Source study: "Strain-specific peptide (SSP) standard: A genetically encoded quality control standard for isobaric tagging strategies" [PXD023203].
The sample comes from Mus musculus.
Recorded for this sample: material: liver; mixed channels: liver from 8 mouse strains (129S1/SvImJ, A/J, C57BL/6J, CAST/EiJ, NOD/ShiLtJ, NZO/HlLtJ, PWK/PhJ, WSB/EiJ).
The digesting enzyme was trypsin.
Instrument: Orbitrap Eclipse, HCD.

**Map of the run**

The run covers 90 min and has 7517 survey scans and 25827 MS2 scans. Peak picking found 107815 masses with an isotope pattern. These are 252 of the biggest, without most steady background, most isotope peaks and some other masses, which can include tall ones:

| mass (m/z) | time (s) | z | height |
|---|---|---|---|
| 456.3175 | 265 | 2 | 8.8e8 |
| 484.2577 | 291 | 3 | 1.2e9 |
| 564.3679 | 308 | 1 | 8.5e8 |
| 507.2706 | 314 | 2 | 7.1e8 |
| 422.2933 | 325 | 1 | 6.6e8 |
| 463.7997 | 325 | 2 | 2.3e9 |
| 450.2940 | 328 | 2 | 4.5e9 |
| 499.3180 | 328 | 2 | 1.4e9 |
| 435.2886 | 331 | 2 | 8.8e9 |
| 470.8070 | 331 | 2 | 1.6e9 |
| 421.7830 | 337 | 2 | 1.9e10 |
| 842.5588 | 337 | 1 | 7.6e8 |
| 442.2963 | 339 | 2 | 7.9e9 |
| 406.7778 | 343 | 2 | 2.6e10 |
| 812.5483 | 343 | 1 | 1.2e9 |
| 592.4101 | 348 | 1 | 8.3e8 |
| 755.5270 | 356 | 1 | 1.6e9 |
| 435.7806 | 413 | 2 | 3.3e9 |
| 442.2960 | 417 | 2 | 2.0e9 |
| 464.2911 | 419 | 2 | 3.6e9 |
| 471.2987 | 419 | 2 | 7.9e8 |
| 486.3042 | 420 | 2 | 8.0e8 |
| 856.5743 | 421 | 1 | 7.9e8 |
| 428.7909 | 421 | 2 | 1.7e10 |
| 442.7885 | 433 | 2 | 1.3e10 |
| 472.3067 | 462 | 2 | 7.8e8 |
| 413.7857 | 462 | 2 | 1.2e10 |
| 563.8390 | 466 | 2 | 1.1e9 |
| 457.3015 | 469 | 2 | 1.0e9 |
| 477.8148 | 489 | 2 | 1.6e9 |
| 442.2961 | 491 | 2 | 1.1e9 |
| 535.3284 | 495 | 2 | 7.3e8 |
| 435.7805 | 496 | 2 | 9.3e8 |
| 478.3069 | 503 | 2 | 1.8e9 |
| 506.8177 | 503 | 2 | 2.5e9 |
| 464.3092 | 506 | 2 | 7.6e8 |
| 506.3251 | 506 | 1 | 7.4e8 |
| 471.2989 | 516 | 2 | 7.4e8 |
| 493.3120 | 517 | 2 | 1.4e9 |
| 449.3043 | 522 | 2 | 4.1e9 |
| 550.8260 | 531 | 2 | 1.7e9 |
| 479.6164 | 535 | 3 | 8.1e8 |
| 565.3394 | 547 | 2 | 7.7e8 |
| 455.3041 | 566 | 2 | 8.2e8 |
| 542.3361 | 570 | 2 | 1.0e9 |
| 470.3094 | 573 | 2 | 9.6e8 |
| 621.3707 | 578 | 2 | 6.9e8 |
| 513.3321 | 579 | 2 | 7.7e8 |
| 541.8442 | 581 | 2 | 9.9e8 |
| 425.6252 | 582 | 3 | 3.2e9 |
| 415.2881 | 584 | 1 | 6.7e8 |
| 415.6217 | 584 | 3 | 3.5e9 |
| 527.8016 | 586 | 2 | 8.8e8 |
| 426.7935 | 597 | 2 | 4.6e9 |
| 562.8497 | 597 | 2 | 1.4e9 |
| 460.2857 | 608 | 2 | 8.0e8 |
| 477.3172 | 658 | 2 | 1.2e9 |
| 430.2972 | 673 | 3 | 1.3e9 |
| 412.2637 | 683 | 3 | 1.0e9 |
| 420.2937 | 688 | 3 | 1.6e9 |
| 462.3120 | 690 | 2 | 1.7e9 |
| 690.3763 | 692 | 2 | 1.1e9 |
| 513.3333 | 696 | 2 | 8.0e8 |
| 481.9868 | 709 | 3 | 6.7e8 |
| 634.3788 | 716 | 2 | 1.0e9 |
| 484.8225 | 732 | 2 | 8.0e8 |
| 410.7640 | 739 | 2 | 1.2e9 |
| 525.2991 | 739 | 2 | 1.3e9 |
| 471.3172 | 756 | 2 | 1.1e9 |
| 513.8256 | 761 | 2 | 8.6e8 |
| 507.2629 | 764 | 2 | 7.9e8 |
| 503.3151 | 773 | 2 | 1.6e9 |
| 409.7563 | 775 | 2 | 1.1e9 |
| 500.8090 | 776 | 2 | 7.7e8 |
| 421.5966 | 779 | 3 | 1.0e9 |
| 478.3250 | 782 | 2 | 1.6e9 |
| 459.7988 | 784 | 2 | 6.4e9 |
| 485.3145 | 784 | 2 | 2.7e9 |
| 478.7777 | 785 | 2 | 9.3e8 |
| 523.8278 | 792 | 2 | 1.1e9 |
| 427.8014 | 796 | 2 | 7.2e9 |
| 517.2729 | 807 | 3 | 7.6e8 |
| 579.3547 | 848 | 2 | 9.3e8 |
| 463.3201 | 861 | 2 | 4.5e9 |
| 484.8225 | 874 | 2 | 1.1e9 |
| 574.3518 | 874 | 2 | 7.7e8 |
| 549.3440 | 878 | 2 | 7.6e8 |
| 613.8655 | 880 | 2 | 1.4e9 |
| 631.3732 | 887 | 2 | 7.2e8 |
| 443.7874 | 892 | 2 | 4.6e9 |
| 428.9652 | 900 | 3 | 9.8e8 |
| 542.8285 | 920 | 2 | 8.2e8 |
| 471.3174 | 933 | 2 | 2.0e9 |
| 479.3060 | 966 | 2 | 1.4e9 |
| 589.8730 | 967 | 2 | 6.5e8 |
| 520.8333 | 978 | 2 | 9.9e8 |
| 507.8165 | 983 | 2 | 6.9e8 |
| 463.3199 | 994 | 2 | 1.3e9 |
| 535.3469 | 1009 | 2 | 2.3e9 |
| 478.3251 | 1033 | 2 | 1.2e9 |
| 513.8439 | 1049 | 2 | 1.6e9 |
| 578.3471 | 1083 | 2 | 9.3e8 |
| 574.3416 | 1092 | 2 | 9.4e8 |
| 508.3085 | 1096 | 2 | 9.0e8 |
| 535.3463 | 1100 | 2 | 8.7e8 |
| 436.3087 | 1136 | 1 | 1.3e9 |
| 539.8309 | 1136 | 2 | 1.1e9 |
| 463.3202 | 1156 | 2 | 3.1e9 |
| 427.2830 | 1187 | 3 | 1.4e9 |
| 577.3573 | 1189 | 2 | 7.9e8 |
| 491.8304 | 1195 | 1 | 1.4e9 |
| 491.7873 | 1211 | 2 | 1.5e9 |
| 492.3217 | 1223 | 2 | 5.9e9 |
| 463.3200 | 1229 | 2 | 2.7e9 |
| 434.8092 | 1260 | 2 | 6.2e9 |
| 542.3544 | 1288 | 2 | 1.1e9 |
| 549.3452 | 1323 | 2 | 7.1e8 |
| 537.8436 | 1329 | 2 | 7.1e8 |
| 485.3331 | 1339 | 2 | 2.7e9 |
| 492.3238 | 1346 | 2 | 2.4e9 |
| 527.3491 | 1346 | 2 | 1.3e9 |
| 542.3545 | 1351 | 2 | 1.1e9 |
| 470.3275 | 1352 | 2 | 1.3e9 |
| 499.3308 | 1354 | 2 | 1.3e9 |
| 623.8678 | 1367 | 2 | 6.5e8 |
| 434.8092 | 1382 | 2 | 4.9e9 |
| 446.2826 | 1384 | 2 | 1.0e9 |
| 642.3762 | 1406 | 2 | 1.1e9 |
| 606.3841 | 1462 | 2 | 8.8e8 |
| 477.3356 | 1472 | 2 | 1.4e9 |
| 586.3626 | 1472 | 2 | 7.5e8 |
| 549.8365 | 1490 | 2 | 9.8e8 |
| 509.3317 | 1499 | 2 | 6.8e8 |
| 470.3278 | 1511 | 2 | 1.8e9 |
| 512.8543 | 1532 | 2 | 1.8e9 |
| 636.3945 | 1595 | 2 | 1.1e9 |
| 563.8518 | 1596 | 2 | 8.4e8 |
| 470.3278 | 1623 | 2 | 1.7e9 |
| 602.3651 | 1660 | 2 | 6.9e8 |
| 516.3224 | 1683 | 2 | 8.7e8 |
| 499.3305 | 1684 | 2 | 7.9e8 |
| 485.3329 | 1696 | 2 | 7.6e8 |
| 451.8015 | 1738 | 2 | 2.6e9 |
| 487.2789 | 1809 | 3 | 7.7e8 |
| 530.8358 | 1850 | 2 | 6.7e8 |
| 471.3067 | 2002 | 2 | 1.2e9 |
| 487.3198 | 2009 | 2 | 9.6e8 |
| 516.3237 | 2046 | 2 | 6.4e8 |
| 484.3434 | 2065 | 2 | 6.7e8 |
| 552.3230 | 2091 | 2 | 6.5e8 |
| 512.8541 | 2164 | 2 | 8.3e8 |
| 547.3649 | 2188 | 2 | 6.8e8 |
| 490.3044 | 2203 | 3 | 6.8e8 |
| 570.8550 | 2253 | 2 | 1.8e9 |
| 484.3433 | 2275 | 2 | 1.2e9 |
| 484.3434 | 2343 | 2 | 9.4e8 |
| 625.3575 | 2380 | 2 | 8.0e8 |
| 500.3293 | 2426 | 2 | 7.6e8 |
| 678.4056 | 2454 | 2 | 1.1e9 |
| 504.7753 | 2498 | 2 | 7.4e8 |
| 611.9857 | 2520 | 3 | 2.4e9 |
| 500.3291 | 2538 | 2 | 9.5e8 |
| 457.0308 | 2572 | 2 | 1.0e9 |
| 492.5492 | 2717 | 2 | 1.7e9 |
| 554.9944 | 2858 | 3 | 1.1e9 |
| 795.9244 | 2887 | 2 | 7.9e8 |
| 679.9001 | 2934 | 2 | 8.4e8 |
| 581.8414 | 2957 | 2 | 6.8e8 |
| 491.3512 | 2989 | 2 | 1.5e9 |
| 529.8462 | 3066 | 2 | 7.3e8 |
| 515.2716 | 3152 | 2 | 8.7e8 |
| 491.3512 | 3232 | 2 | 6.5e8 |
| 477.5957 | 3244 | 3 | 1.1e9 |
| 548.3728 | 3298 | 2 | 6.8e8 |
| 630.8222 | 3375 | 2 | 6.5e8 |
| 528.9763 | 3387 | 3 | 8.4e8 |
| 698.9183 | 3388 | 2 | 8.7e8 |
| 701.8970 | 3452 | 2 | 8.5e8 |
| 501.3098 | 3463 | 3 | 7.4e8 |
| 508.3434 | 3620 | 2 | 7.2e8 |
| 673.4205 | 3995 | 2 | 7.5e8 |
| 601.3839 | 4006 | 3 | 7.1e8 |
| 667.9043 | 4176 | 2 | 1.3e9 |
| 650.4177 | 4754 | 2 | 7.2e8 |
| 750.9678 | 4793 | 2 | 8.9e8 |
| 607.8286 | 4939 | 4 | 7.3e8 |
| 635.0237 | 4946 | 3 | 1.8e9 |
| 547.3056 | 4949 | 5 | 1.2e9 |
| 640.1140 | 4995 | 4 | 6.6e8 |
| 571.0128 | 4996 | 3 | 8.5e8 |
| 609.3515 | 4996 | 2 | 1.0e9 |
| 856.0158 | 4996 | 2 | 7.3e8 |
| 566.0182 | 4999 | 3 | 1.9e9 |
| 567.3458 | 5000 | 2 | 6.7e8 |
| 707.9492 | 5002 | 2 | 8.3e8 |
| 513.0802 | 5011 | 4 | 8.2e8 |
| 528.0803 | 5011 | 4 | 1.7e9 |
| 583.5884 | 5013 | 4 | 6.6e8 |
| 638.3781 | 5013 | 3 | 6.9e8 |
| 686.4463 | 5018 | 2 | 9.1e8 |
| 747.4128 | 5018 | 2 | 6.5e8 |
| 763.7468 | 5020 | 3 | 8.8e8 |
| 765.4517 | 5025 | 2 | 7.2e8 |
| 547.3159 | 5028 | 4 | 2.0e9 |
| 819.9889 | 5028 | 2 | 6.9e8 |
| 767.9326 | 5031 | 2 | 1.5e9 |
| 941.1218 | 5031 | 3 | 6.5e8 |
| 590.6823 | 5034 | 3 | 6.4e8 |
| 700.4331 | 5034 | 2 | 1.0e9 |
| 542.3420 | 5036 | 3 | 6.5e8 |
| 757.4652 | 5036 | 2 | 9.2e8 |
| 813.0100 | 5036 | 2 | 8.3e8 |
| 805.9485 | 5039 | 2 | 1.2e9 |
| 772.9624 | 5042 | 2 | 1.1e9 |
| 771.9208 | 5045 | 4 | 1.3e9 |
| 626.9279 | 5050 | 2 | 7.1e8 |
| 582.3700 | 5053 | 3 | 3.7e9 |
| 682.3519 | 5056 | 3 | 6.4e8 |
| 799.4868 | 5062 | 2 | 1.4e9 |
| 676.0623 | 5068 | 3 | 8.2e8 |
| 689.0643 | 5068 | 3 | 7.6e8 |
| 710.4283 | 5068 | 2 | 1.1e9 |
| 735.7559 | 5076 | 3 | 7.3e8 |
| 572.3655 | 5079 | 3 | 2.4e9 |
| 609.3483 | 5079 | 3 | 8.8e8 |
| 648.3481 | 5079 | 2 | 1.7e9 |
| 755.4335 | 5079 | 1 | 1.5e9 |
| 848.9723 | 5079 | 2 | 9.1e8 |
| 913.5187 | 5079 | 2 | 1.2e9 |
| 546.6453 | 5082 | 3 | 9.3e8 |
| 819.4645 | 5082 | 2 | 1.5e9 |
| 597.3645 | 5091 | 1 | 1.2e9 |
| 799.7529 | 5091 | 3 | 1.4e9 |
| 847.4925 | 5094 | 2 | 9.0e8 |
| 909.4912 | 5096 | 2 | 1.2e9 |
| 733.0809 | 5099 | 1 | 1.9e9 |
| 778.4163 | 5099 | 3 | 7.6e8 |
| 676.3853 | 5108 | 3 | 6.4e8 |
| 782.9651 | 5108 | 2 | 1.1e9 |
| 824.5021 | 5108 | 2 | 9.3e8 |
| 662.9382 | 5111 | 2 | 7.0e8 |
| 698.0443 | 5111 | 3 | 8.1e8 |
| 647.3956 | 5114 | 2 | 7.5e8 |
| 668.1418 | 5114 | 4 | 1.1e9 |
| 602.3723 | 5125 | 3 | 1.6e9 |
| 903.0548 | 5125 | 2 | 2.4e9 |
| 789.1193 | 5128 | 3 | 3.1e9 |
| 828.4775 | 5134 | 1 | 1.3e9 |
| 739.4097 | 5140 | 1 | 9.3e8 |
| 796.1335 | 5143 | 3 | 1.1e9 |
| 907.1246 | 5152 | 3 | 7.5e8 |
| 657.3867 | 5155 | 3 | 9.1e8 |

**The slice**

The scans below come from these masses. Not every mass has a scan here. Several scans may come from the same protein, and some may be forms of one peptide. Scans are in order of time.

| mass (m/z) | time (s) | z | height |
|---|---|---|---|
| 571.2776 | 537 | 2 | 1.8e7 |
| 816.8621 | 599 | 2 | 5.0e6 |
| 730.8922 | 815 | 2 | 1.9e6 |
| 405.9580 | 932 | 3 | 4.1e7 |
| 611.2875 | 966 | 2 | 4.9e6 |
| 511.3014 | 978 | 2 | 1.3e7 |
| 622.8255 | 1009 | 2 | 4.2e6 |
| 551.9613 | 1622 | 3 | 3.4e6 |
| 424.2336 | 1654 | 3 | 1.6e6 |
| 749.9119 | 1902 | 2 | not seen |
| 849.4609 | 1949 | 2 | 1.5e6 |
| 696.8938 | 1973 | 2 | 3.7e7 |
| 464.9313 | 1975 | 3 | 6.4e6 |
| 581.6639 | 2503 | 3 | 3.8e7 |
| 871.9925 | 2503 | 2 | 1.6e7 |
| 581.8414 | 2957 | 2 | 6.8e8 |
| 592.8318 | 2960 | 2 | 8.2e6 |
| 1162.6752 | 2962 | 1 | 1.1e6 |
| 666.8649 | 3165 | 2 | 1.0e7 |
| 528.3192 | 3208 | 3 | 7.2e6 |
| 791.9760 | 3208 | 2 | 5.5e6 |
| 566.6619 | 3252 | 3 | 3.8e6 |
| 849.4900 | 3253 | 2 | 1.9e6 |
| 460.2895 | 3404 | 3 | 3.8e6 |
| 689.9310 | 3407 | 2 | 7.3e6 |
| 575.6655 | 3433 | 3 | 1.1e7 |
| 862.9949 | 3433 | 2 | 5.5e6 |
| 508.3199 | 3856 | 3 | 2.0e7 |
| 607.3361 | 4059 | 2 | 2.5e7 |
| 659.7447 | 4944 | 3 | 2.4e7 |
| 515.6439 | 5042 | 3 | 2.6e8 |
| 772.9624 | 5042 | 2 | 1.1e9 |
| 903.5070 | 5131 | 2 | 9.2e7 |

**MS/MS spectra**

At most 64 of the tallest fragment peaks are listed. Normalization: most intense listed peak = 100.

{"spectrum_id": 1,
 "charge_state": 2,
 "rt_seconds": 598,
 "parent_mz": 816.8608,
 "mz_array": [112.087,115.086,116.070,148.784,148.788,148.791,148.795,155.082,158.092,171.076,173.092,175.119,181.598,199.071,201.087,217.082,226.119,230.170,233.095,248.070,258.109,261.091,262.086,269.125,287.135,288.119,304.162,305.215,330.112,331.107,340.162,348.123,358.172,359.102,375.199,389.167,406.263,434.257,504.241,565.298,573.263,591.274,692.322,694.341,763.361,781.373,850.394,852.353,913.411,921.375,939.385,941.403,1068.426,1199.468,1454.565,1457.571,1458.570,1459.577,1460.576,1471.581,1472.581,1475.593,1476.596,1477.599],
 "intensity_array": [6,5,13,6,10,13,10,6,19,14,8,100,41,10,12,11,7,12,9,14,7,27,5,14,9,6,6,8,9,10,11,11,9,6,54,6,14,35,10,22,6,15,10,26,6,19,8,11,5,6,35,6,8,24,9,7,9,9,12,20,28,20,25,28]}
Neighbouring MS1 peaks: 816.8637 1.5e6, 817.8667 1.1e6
Shortlist:
#1 (tmtpro)-EMESC(cam)TSEAER: 99%
From: Proline dehydrogenase 1, mitochondrial (Prodh, Q9WU79)
Annotation: immonium R-NH3 at 112.087 | y1-NH3 at 158.092 | internal EA-CO at 173.092 | y1 at 175.119 | internal ES-H2O at 199.071 | internal EA at 201.087 | internal ES at 217.082 | internal ME-CO at 233.095 | internal SC(cam) at 248.070 | internal ME at 261.091 | internal C(cam)T at 262.086 | y2-NH3 at 287.135 | internal SEA at 288.119 | y2 at 304.162 | cleaved tag at 305.215 | internal MES-H2O at 330.112 | internal MES at 348.123 | y3-NH3 at 358.172 | y3 at 375.199 | internal TSEA at 389.167 | a1 at 406.263 | b1 at 434.257 | y4 at 504.241 | b2 at 565.298 | y5-H2O at 573.263 | y5 at 591.274 | y6 at 692.322 | b3 at 694.341 | b4-H2O at 763.361 | b4 at 781.373 | y7 at 852.353 | a5 at 913.411 | y8-H2O at 921.375 | y8 at 939.385 | b5 at 941.403 | y9 at 1068.426 | y10 at 1199.468

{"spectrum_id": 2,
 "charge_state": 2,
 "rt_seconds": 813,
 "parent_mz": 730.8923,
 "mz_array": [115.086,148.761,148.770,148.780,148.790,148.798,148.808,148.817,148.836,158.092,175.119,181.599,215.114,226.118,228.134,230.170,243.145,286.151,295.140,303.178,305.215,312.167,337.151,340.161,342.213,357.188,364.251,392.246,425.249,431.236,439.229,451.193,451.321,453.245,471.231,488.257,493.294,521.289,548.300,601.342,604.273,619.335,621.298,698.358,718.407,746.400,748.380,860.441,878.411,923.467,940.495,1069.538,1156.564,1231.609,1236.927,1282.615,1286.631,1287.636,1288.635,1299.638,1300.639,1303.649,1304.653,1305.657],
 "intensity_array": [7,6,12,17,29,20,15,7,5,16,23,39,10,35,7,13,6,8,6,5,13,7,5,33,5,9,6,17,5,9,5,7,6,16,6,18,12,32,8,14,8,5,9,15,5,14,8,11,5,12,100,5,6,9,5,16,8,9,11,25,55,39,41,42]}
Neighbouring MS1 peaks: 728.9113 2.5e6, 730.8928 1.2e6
Shortlist:
#1 (tmtpro)-SEPQNLGGAAGR: 99%
From: Ras-related protein Rab-5B (Rab5b, P61021)
Annotation: y1-NH3 at 158.092 | y1 at 175.119 | y2-NH3 at 215.114 | internal LGG at 228.134 | y3-NH3 at 286.151 | y3 at 303.178 | cleaved tag at 305.215 | internal PQN at 340.161 | y4-NH3 at 357.188 | a1 at 364.251 | b1 at 392.246 | y5 at 431.236 | internal PQNL at 453.245 | y6-NH3 at 471.231 | y6 at 488.257 | a2 at 493.294 | b2 at 521.289 | y7 at 601.342 | y8-NH3 at 698.358 | a4 at 718.407 | b4 at 746.400 | b5 at 860.441 | y10-NH3 at 923.467 | y10 at 940.495 | y11 at 1069.538

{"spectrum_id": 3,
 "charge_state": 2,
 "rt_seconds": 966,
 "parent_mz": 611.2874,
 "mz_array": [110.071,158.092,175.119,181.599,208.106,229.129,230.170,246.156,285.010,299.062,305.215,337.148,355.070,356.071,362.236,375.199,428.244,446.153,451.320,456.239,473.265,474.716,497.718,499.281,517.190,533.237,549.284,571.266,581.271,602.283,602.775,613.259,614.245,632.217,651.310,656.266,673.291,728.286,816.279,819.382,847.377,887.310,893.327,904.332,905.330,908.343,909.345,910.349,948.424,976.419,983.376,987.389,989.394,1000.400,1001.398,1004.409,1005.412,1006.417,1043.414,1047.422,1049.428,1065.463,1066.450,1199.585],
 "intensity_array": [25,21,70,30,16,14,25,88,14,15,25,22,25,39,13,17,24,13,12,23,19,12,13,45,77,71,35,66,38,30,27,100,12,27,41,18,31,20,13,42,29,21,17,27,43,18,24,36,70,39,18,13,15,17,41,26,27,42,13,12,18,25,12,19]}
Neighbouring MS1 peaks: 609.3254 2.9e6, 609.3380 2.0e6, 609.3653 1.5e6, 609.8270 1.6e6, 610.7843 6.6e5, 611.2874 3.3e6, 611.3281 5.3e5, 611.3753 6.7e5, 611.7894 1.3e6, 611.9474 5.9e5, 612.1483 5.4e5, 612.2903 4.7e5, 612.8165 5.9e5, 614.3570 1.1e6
Shortlist:
#1 (tmtpro)-EDFEEAR plus a sodium ion in place of a proton (+21.982 Da), site not determined: 90%
From: Argininosuccinate synthase (Ass1, P16460)
Annotation: y1-NH3 at 158.092 | y1 at 175.119 | y2-NH3 at 229.129 | y2 at 246.156 | cleaved tag at 305.215 | y3 at 375.199 | a1 at 428.244 | b1 at 456.239 | b2 at 571.266 | parent-H2O++ at 602.283 | parent-NH3++ at 602.775 | y5 at 651.310 | a4 at 819.382 | b4 at 847.377 | a5 at 948.424 | b5 at 976.419

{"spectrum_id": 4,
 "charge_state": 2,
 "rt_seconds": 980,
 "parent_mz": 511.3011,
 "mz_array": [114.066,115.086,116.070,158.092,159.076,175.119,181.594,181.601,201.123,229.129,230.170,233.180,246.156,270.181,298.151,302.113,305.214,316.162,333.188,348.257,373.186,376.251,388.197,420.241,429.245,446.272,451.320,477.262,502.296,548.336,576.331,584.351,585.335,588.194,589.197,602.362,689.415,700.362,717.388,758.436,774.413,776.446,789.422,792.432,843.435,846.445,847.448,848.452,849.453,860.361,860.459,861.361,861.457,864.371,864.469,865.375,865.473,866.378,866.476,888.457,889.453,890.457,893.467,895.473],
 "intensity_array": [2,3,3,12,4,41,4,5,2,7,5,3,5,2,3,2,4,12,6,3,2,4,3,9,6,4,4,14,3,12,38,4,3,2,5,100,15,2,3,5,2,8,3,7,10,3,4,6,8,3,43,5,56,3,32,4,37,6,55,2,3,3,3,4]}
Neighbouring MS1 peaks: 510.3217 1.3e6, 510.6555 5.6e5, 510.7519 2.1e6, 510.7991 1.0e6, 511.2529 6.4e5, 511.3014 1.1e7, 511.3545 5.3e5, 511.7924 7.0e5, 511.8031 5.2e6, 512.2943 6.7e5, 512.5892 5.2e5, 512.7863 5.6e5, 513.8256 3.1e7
Shortlist:
#1 (tmtpro)-DGVISAR: 99%
From: Proline dehydrogenase 1, mitochondrial (Prodh, Q9WU79)
Annotation: y1-NH3 at 158.092 | internal SA at 159.076 | y1 at 175.119 | internal IS at 201.123 | y2-NH3 at 229.129 | y2 at 246.156 | internal GVI at 270.181 | cleaved tag at 305.214 | y3-NH3 at 316.162 | y3 at 333.188 | b1 at 420.241 | y4-NH3 at 429.245 | y4 at 446.272 | b2 at 477.262 | parent-H2O++ at 502.296 | a3 at 548.336 | b3 at 576.331 | y6-H2O at 584.351 | y6-NH3 at 585.335 | y6 at 602.362 | b4 at 689.415 | b5-H2O at 758.436 | b5 at 776.446

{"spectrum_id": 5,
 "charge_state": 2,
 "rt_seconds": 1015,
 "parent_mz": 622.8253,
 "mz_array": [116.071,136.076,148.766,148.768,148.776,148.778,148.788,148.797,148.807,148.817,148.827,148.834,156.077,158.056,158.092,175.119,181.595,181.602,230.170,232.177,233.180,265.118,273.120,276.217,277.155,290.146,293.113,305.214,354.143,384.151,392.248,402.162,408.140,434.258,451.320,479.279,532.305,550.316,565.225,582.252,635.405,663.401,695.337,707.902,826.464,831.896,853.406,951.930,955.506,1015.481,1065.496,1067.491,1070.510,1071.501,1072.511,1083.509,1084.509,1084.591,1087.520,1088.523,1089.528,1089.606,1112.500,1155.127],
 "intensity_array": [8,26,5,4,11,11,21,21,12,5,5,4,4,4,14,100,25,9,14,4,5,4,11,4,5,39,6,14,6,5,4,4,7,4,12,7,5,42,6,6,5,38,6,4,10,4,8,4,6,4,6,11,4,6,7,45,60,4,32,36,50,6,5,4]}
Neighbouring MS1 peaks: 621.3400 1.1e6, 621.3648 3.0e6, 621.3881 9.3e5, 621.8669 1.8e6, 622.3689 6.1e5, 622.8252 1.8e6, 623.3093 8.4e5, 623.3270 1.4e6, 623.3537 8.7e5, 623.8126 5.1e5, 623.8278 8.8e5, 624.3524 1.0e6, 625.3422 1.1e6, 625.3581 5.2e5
Shortlist:
#1 (tmtpro)-SSALYEDR: 99%
From: Argininosuccinate synthase (Ass1, P16460)
Annotation: immonium Y at 136.076 | y1-NH3 at 158.092 | y1 at 175.119 | y2-NH3 at 273.120 | y2 at 290.146 | cleaved tag at 305.214 | b1 at 392.248 | y3-NH3 at 402.162 | internal YED at 408.140 | b2 at 479.279 | b3-H2O at 532.305 | b3 at 550.316 | y4-NH3 at 565.225 | y4 at 582.252 | a4 at 635.405 | b4 at 663.401 | y5 at 695.337 | b5 at 826.464 | y7 at 853.406 | b6 at 955.506

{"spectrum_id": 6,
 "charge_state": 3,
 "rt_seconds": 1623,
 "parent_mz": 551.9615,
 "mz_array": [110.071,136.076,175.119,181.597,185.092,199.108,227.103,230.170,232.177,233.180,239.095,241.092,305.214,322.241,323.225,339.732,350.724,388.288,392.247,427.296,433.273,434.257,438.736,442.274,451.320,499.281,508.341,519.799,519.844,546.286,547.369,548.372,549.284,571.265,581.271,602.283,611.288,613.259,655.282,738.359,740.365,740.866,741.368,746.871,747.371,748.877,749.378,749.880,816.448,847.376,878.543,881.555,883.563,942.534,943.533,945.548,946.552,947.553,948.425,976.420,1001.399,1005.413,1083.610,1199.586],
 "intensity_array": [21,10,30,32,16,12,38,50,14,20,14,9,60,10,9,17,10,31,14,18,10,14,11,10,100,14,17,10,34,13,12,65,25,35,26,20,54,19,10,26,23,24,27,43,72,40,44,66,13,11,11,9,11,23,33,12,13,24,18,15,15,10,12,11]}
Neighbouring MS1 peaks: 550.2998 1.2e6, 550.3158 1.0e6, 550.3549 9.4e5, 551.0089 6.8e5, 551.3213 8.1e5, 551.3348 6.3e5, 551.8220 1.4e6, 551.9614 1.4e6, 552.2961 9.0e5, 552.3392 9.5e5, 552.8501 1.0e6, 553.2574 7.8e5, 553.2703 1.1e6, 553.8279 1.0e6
Compared with scan 3, the neutral mass is about 432.30 Da heavier. Shared peaks include scan 3's b2, b4 and b5. Shifted by that mass: that scan's y5 to 1083.610 (y6 here).
Shortlist:
#1 (tmtpro)-EDFEEARK(tmtpro) with a sodium ion in place of a proton (+21.982 Da) (unlocalised): 90%
From: Argininosuccinate synthase (Ass1, P16460)
Annotation: cleaved tag at 305.214 | y3++ at 339.732 | b1 at 434.257 | y1 at 451.320 | parent-NH3+++ at 546.286 | b2 at 571.265 | b7++ at 602.283 | b4 at 847.376 | a5 at 948.425 | b5 at 976.420 | y6 at 1083.610

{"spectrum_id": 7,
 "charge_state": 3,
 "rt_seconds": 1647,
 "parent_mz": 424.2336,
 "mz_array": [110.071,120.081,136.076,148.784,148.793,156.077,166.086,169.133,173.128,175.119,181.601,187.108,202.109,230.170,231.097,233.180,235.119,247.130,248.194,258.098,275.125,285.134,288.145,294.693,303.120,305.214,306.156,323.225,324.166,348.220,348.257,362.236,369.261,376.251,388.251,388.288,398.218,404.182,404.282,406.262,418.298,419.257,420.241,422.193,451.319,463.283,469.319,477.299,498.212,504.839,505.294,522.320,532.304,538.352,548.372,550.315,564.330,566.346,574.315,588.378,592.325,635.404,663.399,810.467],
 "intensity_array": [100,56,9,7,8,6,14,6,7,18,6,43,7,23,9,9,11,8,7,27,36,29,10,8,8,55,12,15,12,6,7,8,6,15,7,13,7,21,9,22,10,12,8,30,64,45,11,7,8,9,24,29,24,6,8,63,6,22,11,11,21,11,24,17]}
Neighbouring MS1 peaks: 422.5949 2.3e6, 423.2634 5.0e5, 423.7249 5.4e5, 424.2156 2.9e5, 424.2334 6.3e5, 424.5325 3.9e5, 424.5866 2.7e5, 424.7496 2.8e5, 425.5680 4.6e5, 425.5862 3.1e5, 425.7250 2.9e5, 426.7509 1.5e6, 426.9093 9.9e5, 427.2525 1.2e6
Shortlist:
#1 (tmtpro)-TGSLFHHPA: 99%
From: Proline dehydrogenase 1, mitochondrial (Prodh, Q9WU79)
Annotation: immonium H at 110.071 | immonium F at 120.081 | y2 at 187.108 | cleaved tag at 305.214 | y3-H2O at 306.156 | y3 at 324.166 | internal LFH at 398.218 | b1 at 406.262 | internal FHH at 422.193 | b2 at 463.283 | a3 at 522.320 | b3-H2O at 532.304 | b3 at 550.315 | a4 at 635.404 | b4 at 663.399 | b5 at 810.467

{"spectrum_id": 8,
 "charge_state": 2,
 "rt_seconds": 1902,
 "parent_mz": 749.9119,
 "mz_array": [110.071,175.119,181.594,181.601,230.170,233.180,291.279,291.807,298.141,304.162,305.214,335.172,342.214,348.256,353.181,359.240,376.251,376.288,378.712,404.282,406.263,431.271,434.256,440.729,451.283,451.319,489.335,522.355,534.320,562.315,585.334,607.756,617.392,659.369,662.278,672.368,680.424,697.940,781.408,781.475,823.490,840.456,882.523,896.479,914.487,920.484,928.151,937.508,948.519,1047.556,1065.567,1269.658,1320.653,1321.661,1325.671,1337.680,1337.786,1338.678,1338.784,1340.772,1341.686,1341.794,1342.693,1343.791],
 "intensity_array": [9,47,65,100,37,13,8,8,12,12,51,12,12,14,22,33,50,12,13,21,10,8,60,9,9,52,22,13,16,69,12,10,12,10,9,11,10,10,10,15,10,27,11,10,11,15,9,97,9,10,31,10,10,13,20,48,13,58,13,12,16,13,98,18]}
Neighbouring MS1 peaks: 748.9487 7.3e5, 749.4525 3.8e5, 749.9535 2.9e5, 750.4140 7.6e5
Shortlist:
#1 (tmtpro)-EQPPASPEALR: 99%
From: Proline dehydrogenase 1, mitochondrial (Prodh, Q9WU79)
Annotation: y1 at 175.119 | internal PEA at 298.141 | cleaved tag at 305.214 | y3-NH3 at 342.214 | internal PPAS at 353.181 | y3 at 359.240 | a1 at 406.263 | b1 at 434.256 | a2 at 534.320 | b2 at 562.315 | y5 at 585.334 | b3 at 659.369 | y6 at 672.368 | y8 at 840.456 | b6-H2O at 896.479 | b6 at 914.487 | y9-NH3 at 920.484 | y9 at 937.508 | y10-H2O at 1047.556 | y10 at 1065.567

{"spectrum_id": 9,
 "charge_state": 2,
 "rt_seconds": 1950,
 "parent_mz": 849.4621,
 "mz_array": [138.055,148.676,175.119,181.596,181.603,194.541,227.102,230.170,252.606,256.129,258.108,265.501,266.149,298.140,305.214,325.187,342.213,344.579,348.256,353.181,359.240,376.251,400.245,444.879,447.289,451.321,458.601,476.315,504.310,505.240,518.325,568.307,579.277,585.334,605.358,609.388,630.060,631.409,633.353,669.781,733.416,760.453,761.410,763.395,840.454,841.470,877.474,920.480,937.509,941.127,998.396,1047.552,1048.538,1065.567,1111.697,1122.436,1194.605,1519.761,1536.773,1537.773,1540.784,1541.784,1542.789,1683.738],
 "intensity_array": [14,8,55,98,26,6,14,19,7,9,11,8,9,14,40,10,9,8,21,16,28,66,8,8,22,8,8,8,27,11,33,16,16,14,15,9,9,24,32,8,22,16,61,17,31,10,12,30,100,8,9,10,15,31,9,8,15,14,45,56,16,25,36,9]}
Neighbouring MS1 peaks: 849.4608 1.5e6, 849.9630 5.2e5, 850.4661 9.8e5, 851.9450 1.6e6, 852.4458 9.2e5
Relative to scan 8, the neutral mass is about 199.10 Da heavier. The peaks in common include scan 8's y1, y3, y5, y8, y9 and y10. Shifted by that mass: scan 8's b1 to 633.353 (b3 here), b2 to 761.410 (b4 here).
Shortlist:
#1 (tmtpro)-AQEQPPASPEALR: 99%
From: Proline dehydrogenase 1, mitochondrial (Prodh, Q9WU79)
Annotation: y1 at 175.119 | internal PE at 227.102 | internal PAS at 256.129 | internal QE at 258.108 | internal PPA at 266.149 | internal PEA at 298.140 | cleaved tag at 305.214 | y3-NH3 at 342.213 | a1 at 348.256 | internal PPAS at 353.181 | y3 at 359.240 | b1 at 376.251 | a2 at 476.315 | b2 at 504.310 | y5-NH3 at 568.307 | internal PPASPE at 579.277 | y5 at 585.334 | a3 at 605.358 | b3 at 633.353 | a4 at 733.416 | b4 at 761.410 | y8 at 840.454 | y9-NH3 at 920.480 | y9 at 937.509 | y10-H2O at 1047.552 | y10-NH3 at 1048.538 | y10 at 1065.567 | y11 at 1194.605

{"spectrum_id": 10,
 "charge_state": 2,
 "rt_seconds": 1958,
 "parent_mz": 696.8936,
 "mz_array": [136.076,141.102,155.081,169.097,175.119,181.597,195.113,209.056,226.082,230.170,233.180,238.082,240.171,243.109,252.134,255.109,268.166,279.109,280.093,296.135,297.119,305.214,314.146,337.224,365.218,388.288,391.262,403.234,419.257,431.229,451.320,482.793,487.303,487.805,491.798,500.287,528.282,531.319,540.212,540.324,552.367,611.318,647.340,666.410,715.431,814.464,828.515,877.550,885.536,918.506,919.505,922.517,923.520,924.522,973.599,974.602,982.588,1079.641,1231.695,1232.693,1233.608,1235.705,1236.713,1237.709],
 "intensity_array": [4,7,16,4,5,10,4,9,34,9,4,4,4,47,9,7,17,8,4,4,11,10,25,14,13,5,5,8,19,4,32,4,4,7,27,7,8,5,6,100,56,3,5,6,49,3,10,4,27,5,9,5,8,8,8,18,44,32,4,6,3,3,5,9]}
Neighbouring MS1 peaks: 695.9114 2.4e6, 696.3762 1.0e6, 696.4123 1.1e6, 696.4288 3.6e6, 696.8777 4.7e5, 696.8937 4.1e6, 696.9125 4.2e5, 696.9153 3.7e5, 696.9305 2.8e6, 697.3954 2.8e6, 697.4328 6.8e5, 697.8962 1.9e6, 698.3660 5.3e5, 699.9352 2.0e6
Shortlist:
#1 NQAPPGLYTK(tmtpro): 99%
From: Argininosuccinate synthase (Ass1, P16460)
Annotation: immonium Y at 136.076 | internal AP-CO at 141.102 | internal PG at 155.081 | internal AP at 169.097 | internal PP at 195.113 | b2-NH3 at 226.082 | b2 at 243.109 | internal PPG at 252.134 | internal PGL at 268.166 | b3-H2O at 296.135 | b3-NH3 at 297.119 | cleaved tag at 305.214 | b3 at 314.146 | internal PPGL at 365.218 | internal PGLY at 431.229 | y1 at 451.320 | y6-H2O++ at 482.793 | y6++ at 491.798 | internal PPGLY at 528.282 | y7-H2O++ at 531.319 | y7++ at 540.324 | y2 at 552.367 | y3 at 715.431 | y4 at 828.515 | y5 at 885.536 | y6 at 982.588 | y7 at 1079.641

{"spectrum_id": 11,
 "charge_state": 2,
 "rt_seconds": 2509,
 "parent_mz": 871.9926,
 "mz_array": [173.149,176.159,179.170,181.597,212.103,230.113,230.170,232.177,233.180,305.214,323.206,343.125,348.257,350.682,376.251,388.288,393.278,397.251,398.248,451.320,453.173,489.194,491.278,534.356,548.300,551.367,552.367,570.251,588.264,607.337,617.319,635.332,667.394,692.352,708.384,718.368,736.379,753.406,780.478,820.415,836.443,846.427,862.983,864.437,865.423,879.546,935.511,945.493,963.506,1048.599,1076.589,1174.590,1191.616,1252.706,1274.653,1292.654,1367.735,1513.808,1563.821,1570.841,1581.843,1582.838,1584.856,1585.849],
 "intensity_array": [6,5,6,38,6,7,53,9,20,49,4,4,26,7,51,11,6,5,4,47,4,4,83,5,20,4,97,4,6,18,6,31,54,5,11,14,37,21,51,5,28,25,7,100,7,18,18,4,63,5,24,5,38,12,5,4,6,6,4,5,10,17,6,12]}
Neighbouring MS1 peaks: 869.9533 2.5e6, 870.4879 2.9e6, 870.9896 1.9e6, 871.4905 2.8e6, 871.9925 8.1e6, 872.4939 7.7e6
Shortlist:
#1 (tmtpro)-ADGSTQVIDTK(tmtpro): 99%
From: Dihydrolipoyl dehydrogenase, mitochondrial (Dld, O08749)
Annotation: internal TQ-H2O at 212.103 | internal TQ at 230.113 | cleaved tag at 305.214 | a1 at 348.257 | b1 at 376.251 | y1 at 451.320 | b2 at 491.278 | y2-H2O at 534.356 | b3 at 548.300 | y2 at 552.367 | a4 at 607.337 | b4-H2O at 617.319 | b4 at 635.332 | y3 at 667.394 | a5 at 708.384 | b5-H2O at 718.368 | b5 at 736.379 | y4 at 780.478 | a6 at 836.443 | b6-H2O at 846.427 | parent-H2O++ at 862.983 | b6 at 864.437 | y5 at 879.546 | a7 at 935.511 | b7-H2O at 945.493 | b7 at 963.506 | a8 at 1048.599 | b8 at 1076.589 | b9-NH3 at 1174.590 | b9 at 1191.616 | y9 at 1252.706 | b10-H2O at 1274.653 | b10 at 1292.654 | y10 at 1367.735

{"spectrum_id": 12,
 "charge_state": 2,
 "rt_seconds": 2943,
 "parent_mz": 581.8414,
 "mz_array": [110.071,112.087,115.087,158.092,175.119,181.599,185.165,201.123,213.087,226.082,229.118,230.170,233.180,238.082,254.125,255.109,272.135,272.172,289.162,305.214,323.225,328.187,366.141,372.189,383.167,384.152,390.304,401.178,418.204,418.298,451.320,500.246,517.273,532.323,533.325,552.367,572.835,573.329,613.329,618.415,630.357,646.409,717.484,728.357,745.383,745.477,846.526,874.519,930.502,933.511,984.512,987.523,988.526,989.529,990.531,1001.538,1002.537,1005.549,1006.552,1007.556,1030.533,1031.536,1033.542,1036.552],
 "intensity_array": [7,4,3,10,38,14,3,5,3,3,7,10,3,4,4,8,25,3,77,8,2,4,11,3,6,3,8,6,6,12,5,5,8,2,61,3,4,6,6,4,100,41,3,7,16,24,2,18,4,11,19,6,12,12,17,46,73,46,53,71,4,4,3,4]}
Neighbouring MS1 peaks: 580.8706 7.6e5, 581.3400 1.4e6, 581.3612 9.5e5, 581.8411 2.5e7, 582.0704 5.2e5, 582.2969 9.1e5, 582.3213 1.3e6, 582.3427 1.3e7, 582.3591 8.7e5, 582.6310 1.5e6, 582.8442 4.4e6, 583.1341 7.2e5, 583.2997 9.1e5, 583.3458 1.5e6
Shortlist:
#1 (tmtpro)-IDIVENR: 99%
From: Argininosuccinate synthase (Ass1, P16460)
Annotation: immonium R-NH3 at 112.087 | y1-NH3 at 158.092 | y1 at 175.119 | internal DI-CO at 201.123 | internal DI at 229.118 | y2-NH3 at 272.135 | y2 at 289.162 | cleaved tag at 305.214 | internal DIV at 328.187 | a1 at 390.304 | y3-NH3 at 401.178 | y3 at 418.204 | b1 at 418.298 | y4-NH3 at 500.246 | y4 at 517.273 | b2 at 533.325 | parent-H2O++ at 572.835 | parent-NH3++ at 573.329 | y5-NH3 at 613.329 | a3 at 618.415 | y5 at 630.357 | b3 at 646.409 | a4 at 717.484 | y6-NH3 at 728.357 | y6 at 745.383 | b4 at 745.477 | a5 at 846.526 | b5 at 874.519

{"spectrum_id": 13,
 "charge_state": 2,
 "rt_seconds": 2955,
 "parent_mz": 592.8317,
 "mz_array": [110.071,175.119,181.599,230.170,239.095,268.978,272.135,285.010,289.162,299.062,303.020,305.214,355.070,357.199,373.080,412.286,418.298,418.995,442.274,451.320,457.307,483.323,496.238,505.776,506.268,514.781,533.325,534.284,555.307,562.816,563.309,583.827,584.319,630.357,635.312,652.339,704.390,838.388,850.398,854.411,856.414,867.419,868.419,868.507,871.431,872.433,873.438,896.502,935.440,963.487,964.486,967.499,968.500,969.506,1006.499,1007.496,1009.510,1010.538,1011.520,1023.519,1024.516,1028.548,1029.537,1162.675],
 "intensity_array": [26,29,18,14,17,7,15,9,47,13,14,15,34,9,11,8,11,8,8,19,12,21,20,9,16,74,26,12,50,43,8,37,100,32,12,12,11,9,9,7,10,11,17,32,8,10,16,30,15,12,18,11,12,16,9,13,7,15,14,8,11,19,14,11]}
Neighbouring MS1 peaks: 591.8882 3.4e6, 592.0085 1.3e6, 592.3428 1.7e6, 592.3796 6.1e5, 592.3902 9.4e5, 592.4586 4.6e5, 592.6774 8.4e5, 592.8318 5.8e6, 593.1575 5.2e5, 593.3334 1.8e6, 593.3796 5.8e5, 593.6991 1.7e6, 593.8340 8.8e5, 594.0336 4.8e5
Against scan 12, this peptide measures about 21.98 Da heavier. Shared peaks include that scan's b1, y1, y2 and y5. Moved by the same mass: scan 12's b2 to 555.307, b5 to 896.502.
Shortlist:
#1 (tmtpro)-IDIVENR plus a sodium ion in place of a proton (+21.982 Da), site not determined: 90%
From: Argininosuccinate synthase (Ass1, P16460)
Annotation: y1 at 175.119 | y2-NH3 at 272.135 | y2 at 289.162 | cleaved tag at 305.214 | b1 at 418.298 | b2 at 555.307 | parent-H2O++ at 583.827 | parent-NH3++ at 584.319 | y5 at 630.357 | a5 at 868.507 | b5 at 896.502 | b6 at 1010.538

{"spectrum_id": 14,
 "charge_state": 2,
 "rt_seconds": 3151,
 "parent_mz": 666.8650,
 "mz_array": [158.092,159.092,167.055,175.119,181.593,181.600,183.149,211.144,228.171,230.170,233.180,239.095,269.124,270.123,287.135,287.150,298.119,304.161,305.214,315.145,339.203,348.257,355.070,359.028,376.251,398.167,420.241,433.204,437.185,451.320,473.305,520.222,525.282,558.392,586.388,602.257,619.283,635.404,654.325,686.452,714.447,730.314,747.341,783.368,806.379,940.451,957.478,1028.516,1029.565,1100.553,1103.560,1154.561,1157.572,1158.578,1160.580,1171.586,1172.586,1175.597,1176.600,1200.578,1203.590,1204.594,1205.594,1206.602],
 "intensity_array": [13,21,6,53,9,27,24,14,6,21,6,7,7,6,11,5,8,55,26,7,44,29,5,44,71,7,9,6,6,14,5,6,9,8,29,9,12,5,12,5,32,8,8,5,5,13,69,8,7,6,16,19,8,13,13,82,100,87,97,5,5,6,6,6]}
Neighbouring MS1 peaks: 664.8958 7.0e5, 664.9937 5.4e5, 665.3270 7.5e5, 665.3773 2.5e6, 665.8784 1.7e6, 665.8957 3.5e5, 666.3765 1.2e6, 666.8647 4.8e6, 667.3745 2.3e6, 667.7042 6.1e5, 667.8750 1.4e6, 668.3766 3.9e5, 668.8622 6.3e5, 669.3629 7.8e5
Shortlist:
#1 (tmtpro)-APIQWEER: 99%
From: Isocitrate dehydrogenase [NAD] subunit alpha, mitochondrial (Idh3a, Q9D6R2)
Annotation: y1-NH3 at 158.092 | immonium W at 159.092 | y1 at 175.119 | y2-NH3 at 287.135 | y2 at 304.161 | cleaved tag at 305.214 | internal PIQ at 339.203 | a1 at 348.257 | b1 at 376.251 | y3 at 433.204 | b2 at 473.305 | internal PIQW at 525.282 | a3 at 558.392 | b3 at 586.388 | y4-NH3 at 602.257 | y4 at 619.283 | internal PIQWE at 654.325 | a4 at 686.452 | b4 at 714.447 | y5-NH3 at 730.314 | y5 at 747.341 | internal PIQWEE at 783.368 | y7-NH3 at 940.451 | y7 at 957.478 | b6 at 1029.565

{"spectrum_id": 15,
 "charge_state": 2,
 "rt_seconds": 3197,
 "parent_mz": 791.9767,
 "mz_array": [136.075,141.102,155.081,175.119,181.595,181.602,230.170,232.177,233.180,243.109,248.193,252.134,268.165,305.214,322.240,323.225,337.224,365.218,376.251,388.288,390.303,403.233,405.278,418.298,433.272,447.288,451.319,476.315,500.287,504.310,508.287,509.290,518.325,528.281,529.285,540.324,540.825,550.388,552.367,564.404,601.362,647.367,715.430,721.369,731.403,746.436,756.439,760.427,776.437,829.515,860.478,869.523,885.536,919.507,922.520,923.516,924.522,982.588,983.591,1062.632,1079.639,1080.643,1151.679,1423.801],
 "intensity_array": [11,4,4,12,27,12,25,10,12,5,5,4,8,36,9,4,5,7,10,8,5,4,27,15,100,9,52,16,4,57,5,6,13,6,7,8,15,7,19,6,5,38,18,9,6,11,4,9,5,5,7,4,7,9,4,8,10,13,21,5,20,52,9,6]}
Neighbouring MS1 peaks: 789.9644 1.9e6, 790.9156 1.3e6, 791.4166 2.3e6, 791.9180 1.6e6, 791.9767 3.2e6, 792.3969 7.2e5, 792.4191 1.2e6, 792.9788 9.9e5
Relative to scan 10, this peptide measures about 190.17 Da heavier. The peaks in common include that scan's y1, y2, y3, y5, y6, y7 and y7++. Moved by the same mass: that scan's b2 to 433.272 (b1 here), b3 to 504.310 (b2 here).
Shortlist:
#1 (tmtpro)-QAPPGLYTK(tmtpro): 99%
From: Argininosuccinate synthase (Ass1, P16460)
Annotation: immonium Y at 136.075 | internal PG at 155.081 | internal PPG at 252.134 | internal PGL at 268.165 | cleaved tag at 305.214 | internal PPGL at 365.218 | a1 at 405.278 | b1 at 433.272 | y1 at 451.319 | a2 at 476.315 | b2 at 504.310 | internal PPGLY at 528.281 | y7++ at 540.324 | y2 at 552.367 | b3 at 601.362 | y3 at 715.430 | y5 at 885.536 | y6 at 982.588 | y7 at 1079.639

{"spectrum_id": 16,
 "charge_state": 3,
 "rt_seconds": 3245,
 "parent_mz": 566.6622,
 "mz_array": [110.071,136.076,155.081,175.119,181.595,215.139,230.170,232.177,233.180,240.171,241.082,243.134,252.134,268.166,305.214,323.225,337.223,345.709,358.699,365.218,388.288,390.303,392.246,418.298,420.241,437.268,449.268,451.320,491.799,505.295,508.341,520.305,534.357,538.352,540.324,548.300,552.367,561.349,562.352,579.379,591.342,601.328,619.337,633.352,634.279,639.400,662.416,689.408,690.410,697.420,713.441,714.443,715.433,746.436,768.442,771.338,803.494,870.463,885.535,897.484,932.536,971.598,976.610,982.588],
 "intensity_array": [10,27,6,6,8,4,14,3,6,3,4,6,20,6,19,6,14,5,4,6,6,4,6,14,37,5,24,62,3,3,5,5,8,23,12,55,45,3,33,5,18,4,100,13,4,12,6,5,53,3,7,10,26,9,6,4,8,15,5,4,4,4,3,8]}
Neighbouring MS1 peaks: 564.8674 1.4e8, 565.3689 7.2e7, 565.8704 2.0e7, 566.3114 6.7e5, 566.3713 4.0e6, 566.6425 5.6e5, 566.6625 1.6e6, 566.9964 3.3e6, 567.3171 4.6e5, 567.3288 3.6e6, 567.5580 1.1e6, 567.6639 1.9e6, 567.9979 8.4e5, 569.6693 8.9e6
Relative to scan 10, the neutral mass is about 305.19 Da heavier. The peaks in common include that scan's y1, y2, y3, y5, y6, y6++ and y7++. Shifted by that mass: that scan's b2 to 548.300, b3 to 619.337.
Shortlist:
#1 (tmtpro)-N(deam)QAPPGLYTK(tmtpro): 98%
From: Argininosuccinate synthase (Ass1, P16460)
Annotation: immonium Y at 136.076 | internal PG at 155.081 | internal PPG at 252.134 | internal PGL at 268.166 | cleaved tag at 305.214 | internal PPGL at 365.218 | a1 at 392.246 | b1 at 420.241 | y1 at 451.320 | y6++ at 491.799 | a2 at 520.305 | y2-H2O at 534.357 | y7++ at 540.324 | b2 at 548.300 | y2 at 552.367 | a3 at 591.342 | b3-H2O at 601.328 | b3 at 619.337 | y3-H2O at 697.420 | y3 at 715.433 | b6 at 870.463 | y5 at 885.535 | y6 at 982.588

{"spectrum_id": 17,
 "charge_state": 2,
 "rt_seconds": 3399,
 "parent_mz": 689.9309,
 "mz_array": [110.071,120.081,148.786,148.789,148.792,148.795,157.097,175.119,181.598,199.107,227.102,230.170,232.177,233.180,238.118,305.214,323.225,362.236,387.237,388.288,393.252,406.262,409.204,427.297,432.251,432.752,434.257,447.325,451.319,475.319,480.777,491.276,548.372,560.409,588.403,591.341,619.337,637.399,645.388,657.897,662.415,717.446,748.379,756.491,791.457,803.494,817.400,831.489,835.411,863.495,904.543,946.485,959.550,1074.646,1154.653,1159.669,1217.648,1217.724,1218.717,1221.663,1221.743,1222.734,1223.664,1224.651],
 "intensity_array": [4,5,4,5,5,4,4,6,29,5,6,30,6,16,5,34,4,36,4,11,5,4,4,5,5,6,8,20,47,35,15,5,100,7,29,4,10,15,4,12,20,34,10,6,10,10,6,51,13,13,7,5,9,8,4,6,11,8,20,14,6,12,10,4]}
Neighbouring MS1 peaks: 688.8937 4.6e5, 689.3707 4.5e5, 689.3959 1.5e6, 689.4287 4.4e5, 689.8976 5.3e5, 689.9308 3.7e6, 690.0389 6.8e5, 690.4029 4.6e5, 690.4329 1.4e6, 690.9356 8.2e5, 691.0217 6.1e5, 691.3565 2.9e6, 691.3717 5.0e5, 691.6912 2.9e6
Shortlist:
#1 (tmtpro)-GILENPK(tmtpro): 99%
From: Argininosuccinate synthase (Ass1, P16460)
Annotation: cleaved tag at 305.214 | b1 at 362.236 | a2 at 447.325 | y1 at 451.319 | b2 at 475.319 | y2 at 548.372 | a3 at 560.409 | b3 at 588.403 | y3-NH3 at 645.388 | y3 at 662.415 | b4 at 717.446 | y4 at 791.457 | a5 at 803.494 | b5 at 831.489 | y5 at 904.543

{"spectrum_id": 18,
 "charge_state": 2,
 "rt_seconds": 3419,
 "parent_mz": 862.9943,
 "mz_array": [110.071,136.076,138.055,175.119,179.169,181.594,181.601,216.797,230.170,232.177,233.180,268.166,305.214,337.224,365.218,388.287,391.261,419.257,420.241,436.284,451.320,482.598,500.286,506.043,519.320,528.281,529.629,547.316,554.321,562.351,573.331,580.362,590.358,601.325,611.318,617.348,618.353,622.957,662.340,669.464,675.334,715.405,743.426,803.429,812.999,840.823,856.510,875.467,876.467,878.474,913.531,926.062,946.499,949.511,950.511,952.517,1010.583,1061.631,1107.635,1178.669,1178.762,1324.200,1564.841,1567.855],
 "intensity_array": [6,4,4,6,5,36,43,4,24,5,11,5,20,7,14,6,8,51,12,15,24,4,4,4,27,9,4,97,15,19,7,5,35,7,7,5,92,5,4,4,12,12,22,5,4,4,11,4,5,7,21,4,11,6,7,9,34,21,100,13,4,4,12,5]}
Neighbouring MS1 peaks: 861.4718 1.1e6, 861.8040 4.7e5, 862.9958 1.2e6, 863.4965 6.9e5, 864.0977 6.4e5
Shortlist:
#1 (tmtpro)-NQAPPGLYT(fo)K(tmtpro): 90%
From: Argininosuccinate synthase (Ass1, P16460)
Annotation: immonium Y at 136.076 | internal PGL at 268.166 | cleaved tag at 305.214 | internal PPGL at 365.218 | a1 at 391.261 | b1 at 419.257 | y1 at 451.320 | a2 at 519.320 | internal PPGLY at 528.281 | b2 at 547.316 | y7++ at 554.321 | y2-H2O at 562.351 | y2 at 580.362 | a3 at 590.358 | b3-NH3 at 601.325 | b3 at 618.353 | b4 at 715.405 | y3 at 743.426 | y4 at 856.510 | y5 at 913.531 | y6 at 1010.583 | y7 at 1107.635 | y8 at 1178.669

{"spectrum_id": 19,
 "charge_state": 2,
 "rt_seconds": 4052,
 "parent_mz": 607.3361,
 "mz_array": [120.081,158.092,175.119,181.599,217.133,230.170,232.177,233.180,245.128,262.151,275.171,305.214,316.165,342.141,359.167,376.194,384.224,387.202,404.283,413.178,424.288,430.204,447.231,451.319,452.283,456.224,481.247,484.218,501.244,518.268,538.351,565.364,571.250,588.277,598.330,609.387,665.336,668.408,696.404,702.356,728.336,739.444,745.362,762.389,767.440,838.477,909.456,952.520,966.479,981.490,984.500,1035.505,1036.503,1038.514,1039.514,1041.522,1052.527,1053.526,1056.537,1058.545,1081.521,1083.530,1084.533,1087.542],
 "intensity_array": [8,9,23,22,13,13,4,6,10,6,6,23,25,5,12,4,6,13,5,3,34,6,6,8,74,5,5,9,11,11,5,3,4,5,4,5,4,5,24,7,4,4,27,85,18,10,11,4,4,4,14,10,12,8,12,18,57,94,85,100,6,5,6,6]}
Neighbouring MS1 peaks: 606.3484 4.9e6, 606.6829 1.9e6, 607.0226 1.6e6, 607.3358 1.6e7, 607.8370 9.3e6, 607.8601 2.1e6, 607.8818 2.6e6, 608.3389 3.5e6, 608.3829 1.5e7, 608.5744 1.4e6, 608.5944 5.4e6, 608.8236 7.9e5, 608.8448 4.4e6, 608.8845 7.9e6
Shortlist:
#1 (tmtpro)-FPFAANSR: 99%
From: Dihydrolipoyl dehydrogenase, mitochondrial (Dld, O08749)
Annotation: immonium F at 120.081 | y1-NH3 at 158.092 | y1 at 175.119 | y2-NH3 at 245.128 | y2 at 262.151 | cleaved tag at 305.214 | internal PFA at 316.165 | y3-NH3 at 359.167 | y3 at 376.194 | internal PFAA at 387.202 | a1 at 424.288 | y4-NH3 at 430.204 | y4 at 447.231 | b1 at 452.283 | y5-NH3 at 501.244 | y5 at 518.268 | internal PFAANS at 588.277 | parent-H2O++ at 598.330 | y6 at 665.336 | a3 at 668.408 | b3 at 696.404 | a4 at 739.444 | y7-NH3 at 745.362 | y7 at 762.389 | b4 at 767.440 | b5 at 838.477 | b6 at 952.520

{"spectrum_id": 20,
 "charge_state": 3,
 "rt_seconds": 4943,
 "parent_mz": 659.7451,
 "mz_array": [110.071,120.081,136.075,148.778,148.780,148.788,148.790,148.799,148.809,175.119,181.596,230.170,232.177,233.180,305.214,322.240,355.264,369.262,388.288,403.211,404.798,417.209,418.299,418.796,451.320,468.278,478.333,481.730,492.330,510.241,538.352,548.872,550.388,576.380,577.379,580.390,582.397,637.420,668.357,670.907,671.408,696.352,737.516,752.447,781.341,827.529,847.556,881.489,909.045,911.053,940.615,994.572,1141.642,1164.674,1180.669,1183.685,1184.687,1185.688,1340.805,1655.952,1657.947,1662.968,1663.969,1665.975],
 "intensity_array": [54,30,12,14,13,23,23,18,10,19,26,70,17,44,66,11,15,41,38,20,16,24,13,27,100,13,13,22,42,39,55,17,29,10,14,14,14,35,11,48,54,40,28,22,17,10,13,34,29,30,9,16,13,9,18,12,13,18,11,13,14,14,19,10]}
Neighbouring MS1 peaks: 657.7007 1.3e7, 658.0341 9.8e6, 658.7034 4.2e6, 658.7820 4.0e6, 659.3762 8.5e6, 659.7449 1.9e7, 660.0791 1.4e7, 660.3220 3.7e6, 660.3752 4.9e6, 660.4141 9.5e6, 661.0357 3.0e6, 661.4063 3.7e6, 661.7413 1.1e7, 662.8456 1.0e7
Shortlist:
#1 (tmtpro)-K(tmtpro)VFIEDVSK(tmtpro): 99%
From: Argininosuccinate synthase (Ass1, P16460)
Annotation: immonium F at 120.081 | cleaved tag at 305.214 | b1++ at 369.262 | b2++ at 418.796 | y1 at 451.320 | b3++ at 492.330 | y2 at 538.352 | b4++ at 548.872 | y3 at 637.420 | b6++ at 670.907 | b6++ isotope at 671.408 | b1 at 737.516 | y4 at 752.447 | y5 at 881.489 | y6 at 994.572 | y7 at 1141.642 | b6 at 1340.805

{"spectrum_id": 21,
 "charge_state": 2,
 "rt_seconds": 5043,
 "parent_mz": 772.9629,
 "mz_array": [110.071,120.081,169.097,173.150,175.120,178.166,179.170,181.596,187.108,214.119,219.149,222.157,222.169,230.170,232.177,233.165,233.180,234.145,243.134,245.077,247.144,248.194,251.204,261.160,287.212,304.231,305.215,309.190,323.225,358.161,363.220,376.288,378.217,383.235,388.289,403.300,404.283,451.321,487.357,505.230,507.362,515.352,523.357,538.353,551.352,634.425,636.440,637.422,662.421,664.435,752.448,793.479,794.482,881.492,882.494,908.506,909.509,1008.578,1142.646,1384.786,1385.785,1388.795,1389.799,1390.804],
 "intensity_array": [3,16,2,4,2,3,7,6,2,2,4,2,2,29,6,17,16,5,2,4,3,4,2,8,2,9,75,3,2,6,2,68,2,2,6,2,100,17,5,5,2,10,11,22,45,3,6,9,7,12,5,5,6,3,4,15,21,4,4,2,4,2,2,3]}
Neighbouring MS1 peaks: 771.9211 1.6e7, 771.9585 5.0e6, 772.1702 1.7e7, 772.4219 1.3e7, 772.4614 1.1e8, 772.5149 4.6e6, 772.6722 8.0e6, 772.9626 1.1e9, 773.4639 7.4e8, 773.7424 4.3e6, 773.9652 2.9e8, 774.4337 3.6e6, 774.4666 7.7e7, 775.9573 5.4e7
Against scan 20, this peptide measures about 432.30 Da lighter. Shared peaks include that scan's y1, y2, y3, y4 and y5. Moved by the same mass: scan 20's b6 to 908.506 (b5 here).
Shortlist:
#1 (tmtpro)-VFIEDVSK(tmtpro): 99%
From: Argininosuccinate synthase (Ass1, P16460)
Annotation: immonium F at 120.081 | internal VS-H2O at 169.097 | internal VS at 187.108 | internal FI-CO at 233.165 | internal IE at 243.134 | internal ED at 245.077 | internal FI at 261.160 | cleaved tag at 305.215 | internal IED at 358.161 | a1 at 376.288 | b1 at 404.283 | y1 at 451.321 | internal FIED at 505.230 | a2 at 523.357 | y2 at 538.353 | b2 at 551.352 | a3 at 636.440 | y3 at 637.422 | b3 at 664.435 | y4 at 752.448 | b4 at 793.479 | y5 at 881.492 | b5 at 908.506

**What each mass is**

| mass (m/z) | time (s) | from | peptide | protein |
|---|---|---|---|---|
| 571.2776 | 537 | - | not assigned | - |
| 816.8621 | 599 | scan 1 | (tmtpro)-EMESC(cam)TSEAER | Prodh |
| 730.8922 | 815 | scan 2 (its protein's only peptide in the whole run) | (tmtpro)-SEPQNLGGAAGR | Rab5b (rests on one peptide) |
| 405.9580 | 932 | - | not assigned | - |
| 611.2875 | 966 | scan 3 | (tmtpro)-EDFEEAR with a sodium ion in place of a proton (+21.982 Da) (unlocalised) | Ass1 |
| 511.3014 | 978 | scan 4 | (tmtpro)-DGVISAR | Prodh |
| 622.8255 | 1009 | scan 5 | (tmtpro)-SSALYEDR | Ass1 |
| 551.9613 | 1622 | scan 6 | (tmtpro)-EDFEEARK(tmtpro) with a sodium ion in place of a proton (+21.982 Da); the site is not settled | Ass1 |
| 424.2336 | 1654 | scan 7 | (tmtpro)-TGSLFHHPA | Prodh |
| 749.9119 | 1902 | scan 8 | (tmtpro)-EQPPASPEALR | Prodh |
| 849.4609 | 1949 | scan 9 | (tmtpro)-AQEQPPASPEALR | Prodh |
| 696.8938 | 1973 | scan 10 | NQAPPGLYTK(tmtpro) | Ass1 |
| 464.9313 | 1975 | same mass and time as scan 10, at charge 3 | NQAPPGLYTK(tmtpro) | Ass1 |
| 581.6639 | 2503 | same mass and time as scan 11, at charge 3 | (tmtpro)-ADGSTQVIDTK(tmtpro) | Dld |
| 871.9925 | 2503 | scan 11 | (tmtpro)-ADGSTQVIDTK(tmtpro) | Dld |
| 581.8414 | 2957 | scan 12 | (tmtpro)-IDIVENR | Ass1 |
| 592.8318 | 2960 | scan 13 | (tmtpro)-IDIVENR and a sodium ion in place of a proton (+21.982 Da), position not fixed by the fragments | Ass1 |
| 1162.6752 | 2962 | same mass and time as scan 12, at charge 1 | (tmtpro)-IDIVENR | Ass1 |
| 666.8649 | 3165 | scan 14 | (tmtpro)-APIQWEER | Idh3a |
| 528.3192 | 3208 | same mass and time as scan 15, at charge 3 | (tmtpro)-QAPPGLYTK(tmtpro) | Ass1 |
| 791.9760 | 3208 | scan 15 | (tmtpro)-QAPPGLYTK(tmtpro) | Ass1 |
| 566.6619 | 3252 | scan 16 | (tmtpro)-N(deam)QAPPGLYTK(tmtpro) | Ass1 |
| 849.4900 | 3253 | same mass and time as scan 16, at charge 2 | (tmtpro)-N(deam)QAPPGLYTK(tmtpro) | Ass1 |
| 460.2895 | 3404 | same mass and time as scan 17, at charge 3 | (tmtpro)-GILENPK(tmtpro) | Ass1 |
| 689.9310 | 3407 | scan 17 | (tmtpro)-GILENPK(tmtpro) | Ass1 |
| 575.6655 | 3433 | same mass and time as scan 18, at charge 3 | (tmtpro)-NQAPPGLYT(fo)K(tmtpro) | Ass1 |
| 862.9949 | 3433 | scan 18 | (tmtpro)-NQAPPGLYT(fo)K(tmtpro) | Ass1 |
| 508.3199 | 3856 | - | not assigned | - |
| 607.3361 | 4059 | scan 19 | (tmtpro)-FPFAANSR | Dld |
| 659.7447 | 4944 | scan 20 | (tmtpro)-K(tmtpro)VFIEDVSK(tmtpro) | Ass1 |
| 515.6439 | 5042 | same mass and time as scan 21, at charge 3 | (tmtpro)-VFIEDVSK(tmtpro) | Ass1 |
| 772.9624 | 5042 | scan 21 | (tmtpro)-VFIEDVSK(tmtpro) | Ass1 |
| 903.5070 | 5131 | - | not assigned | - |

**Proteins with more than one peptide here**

- Scans 1, 4, 7, 8 and 9: 5 peptides of Proline dehydrogenase 1, mitochondrial (Prodh, Q9WU79). These scans cover residues 25-37, 158-168, 191-197 and 591-599 of its 599 residues.
- Scans 3, 5, 6, 10, 12, 13, 15, 16, 17, 18, 20 and 21: 9 peptides of Argininosuccinate synthase (Ass1, P16460). These scans cover residues 42-49, 58-66, 79-86, 193-209 and 266-272 of its 412 residues.
- Scans 11 and 19: 2 peptides of Dihydrolipoyl dehydrogenase, mitochondrial (Dld, O08749). These scans cover residues 167-177 and 421-428 of its 509 residues.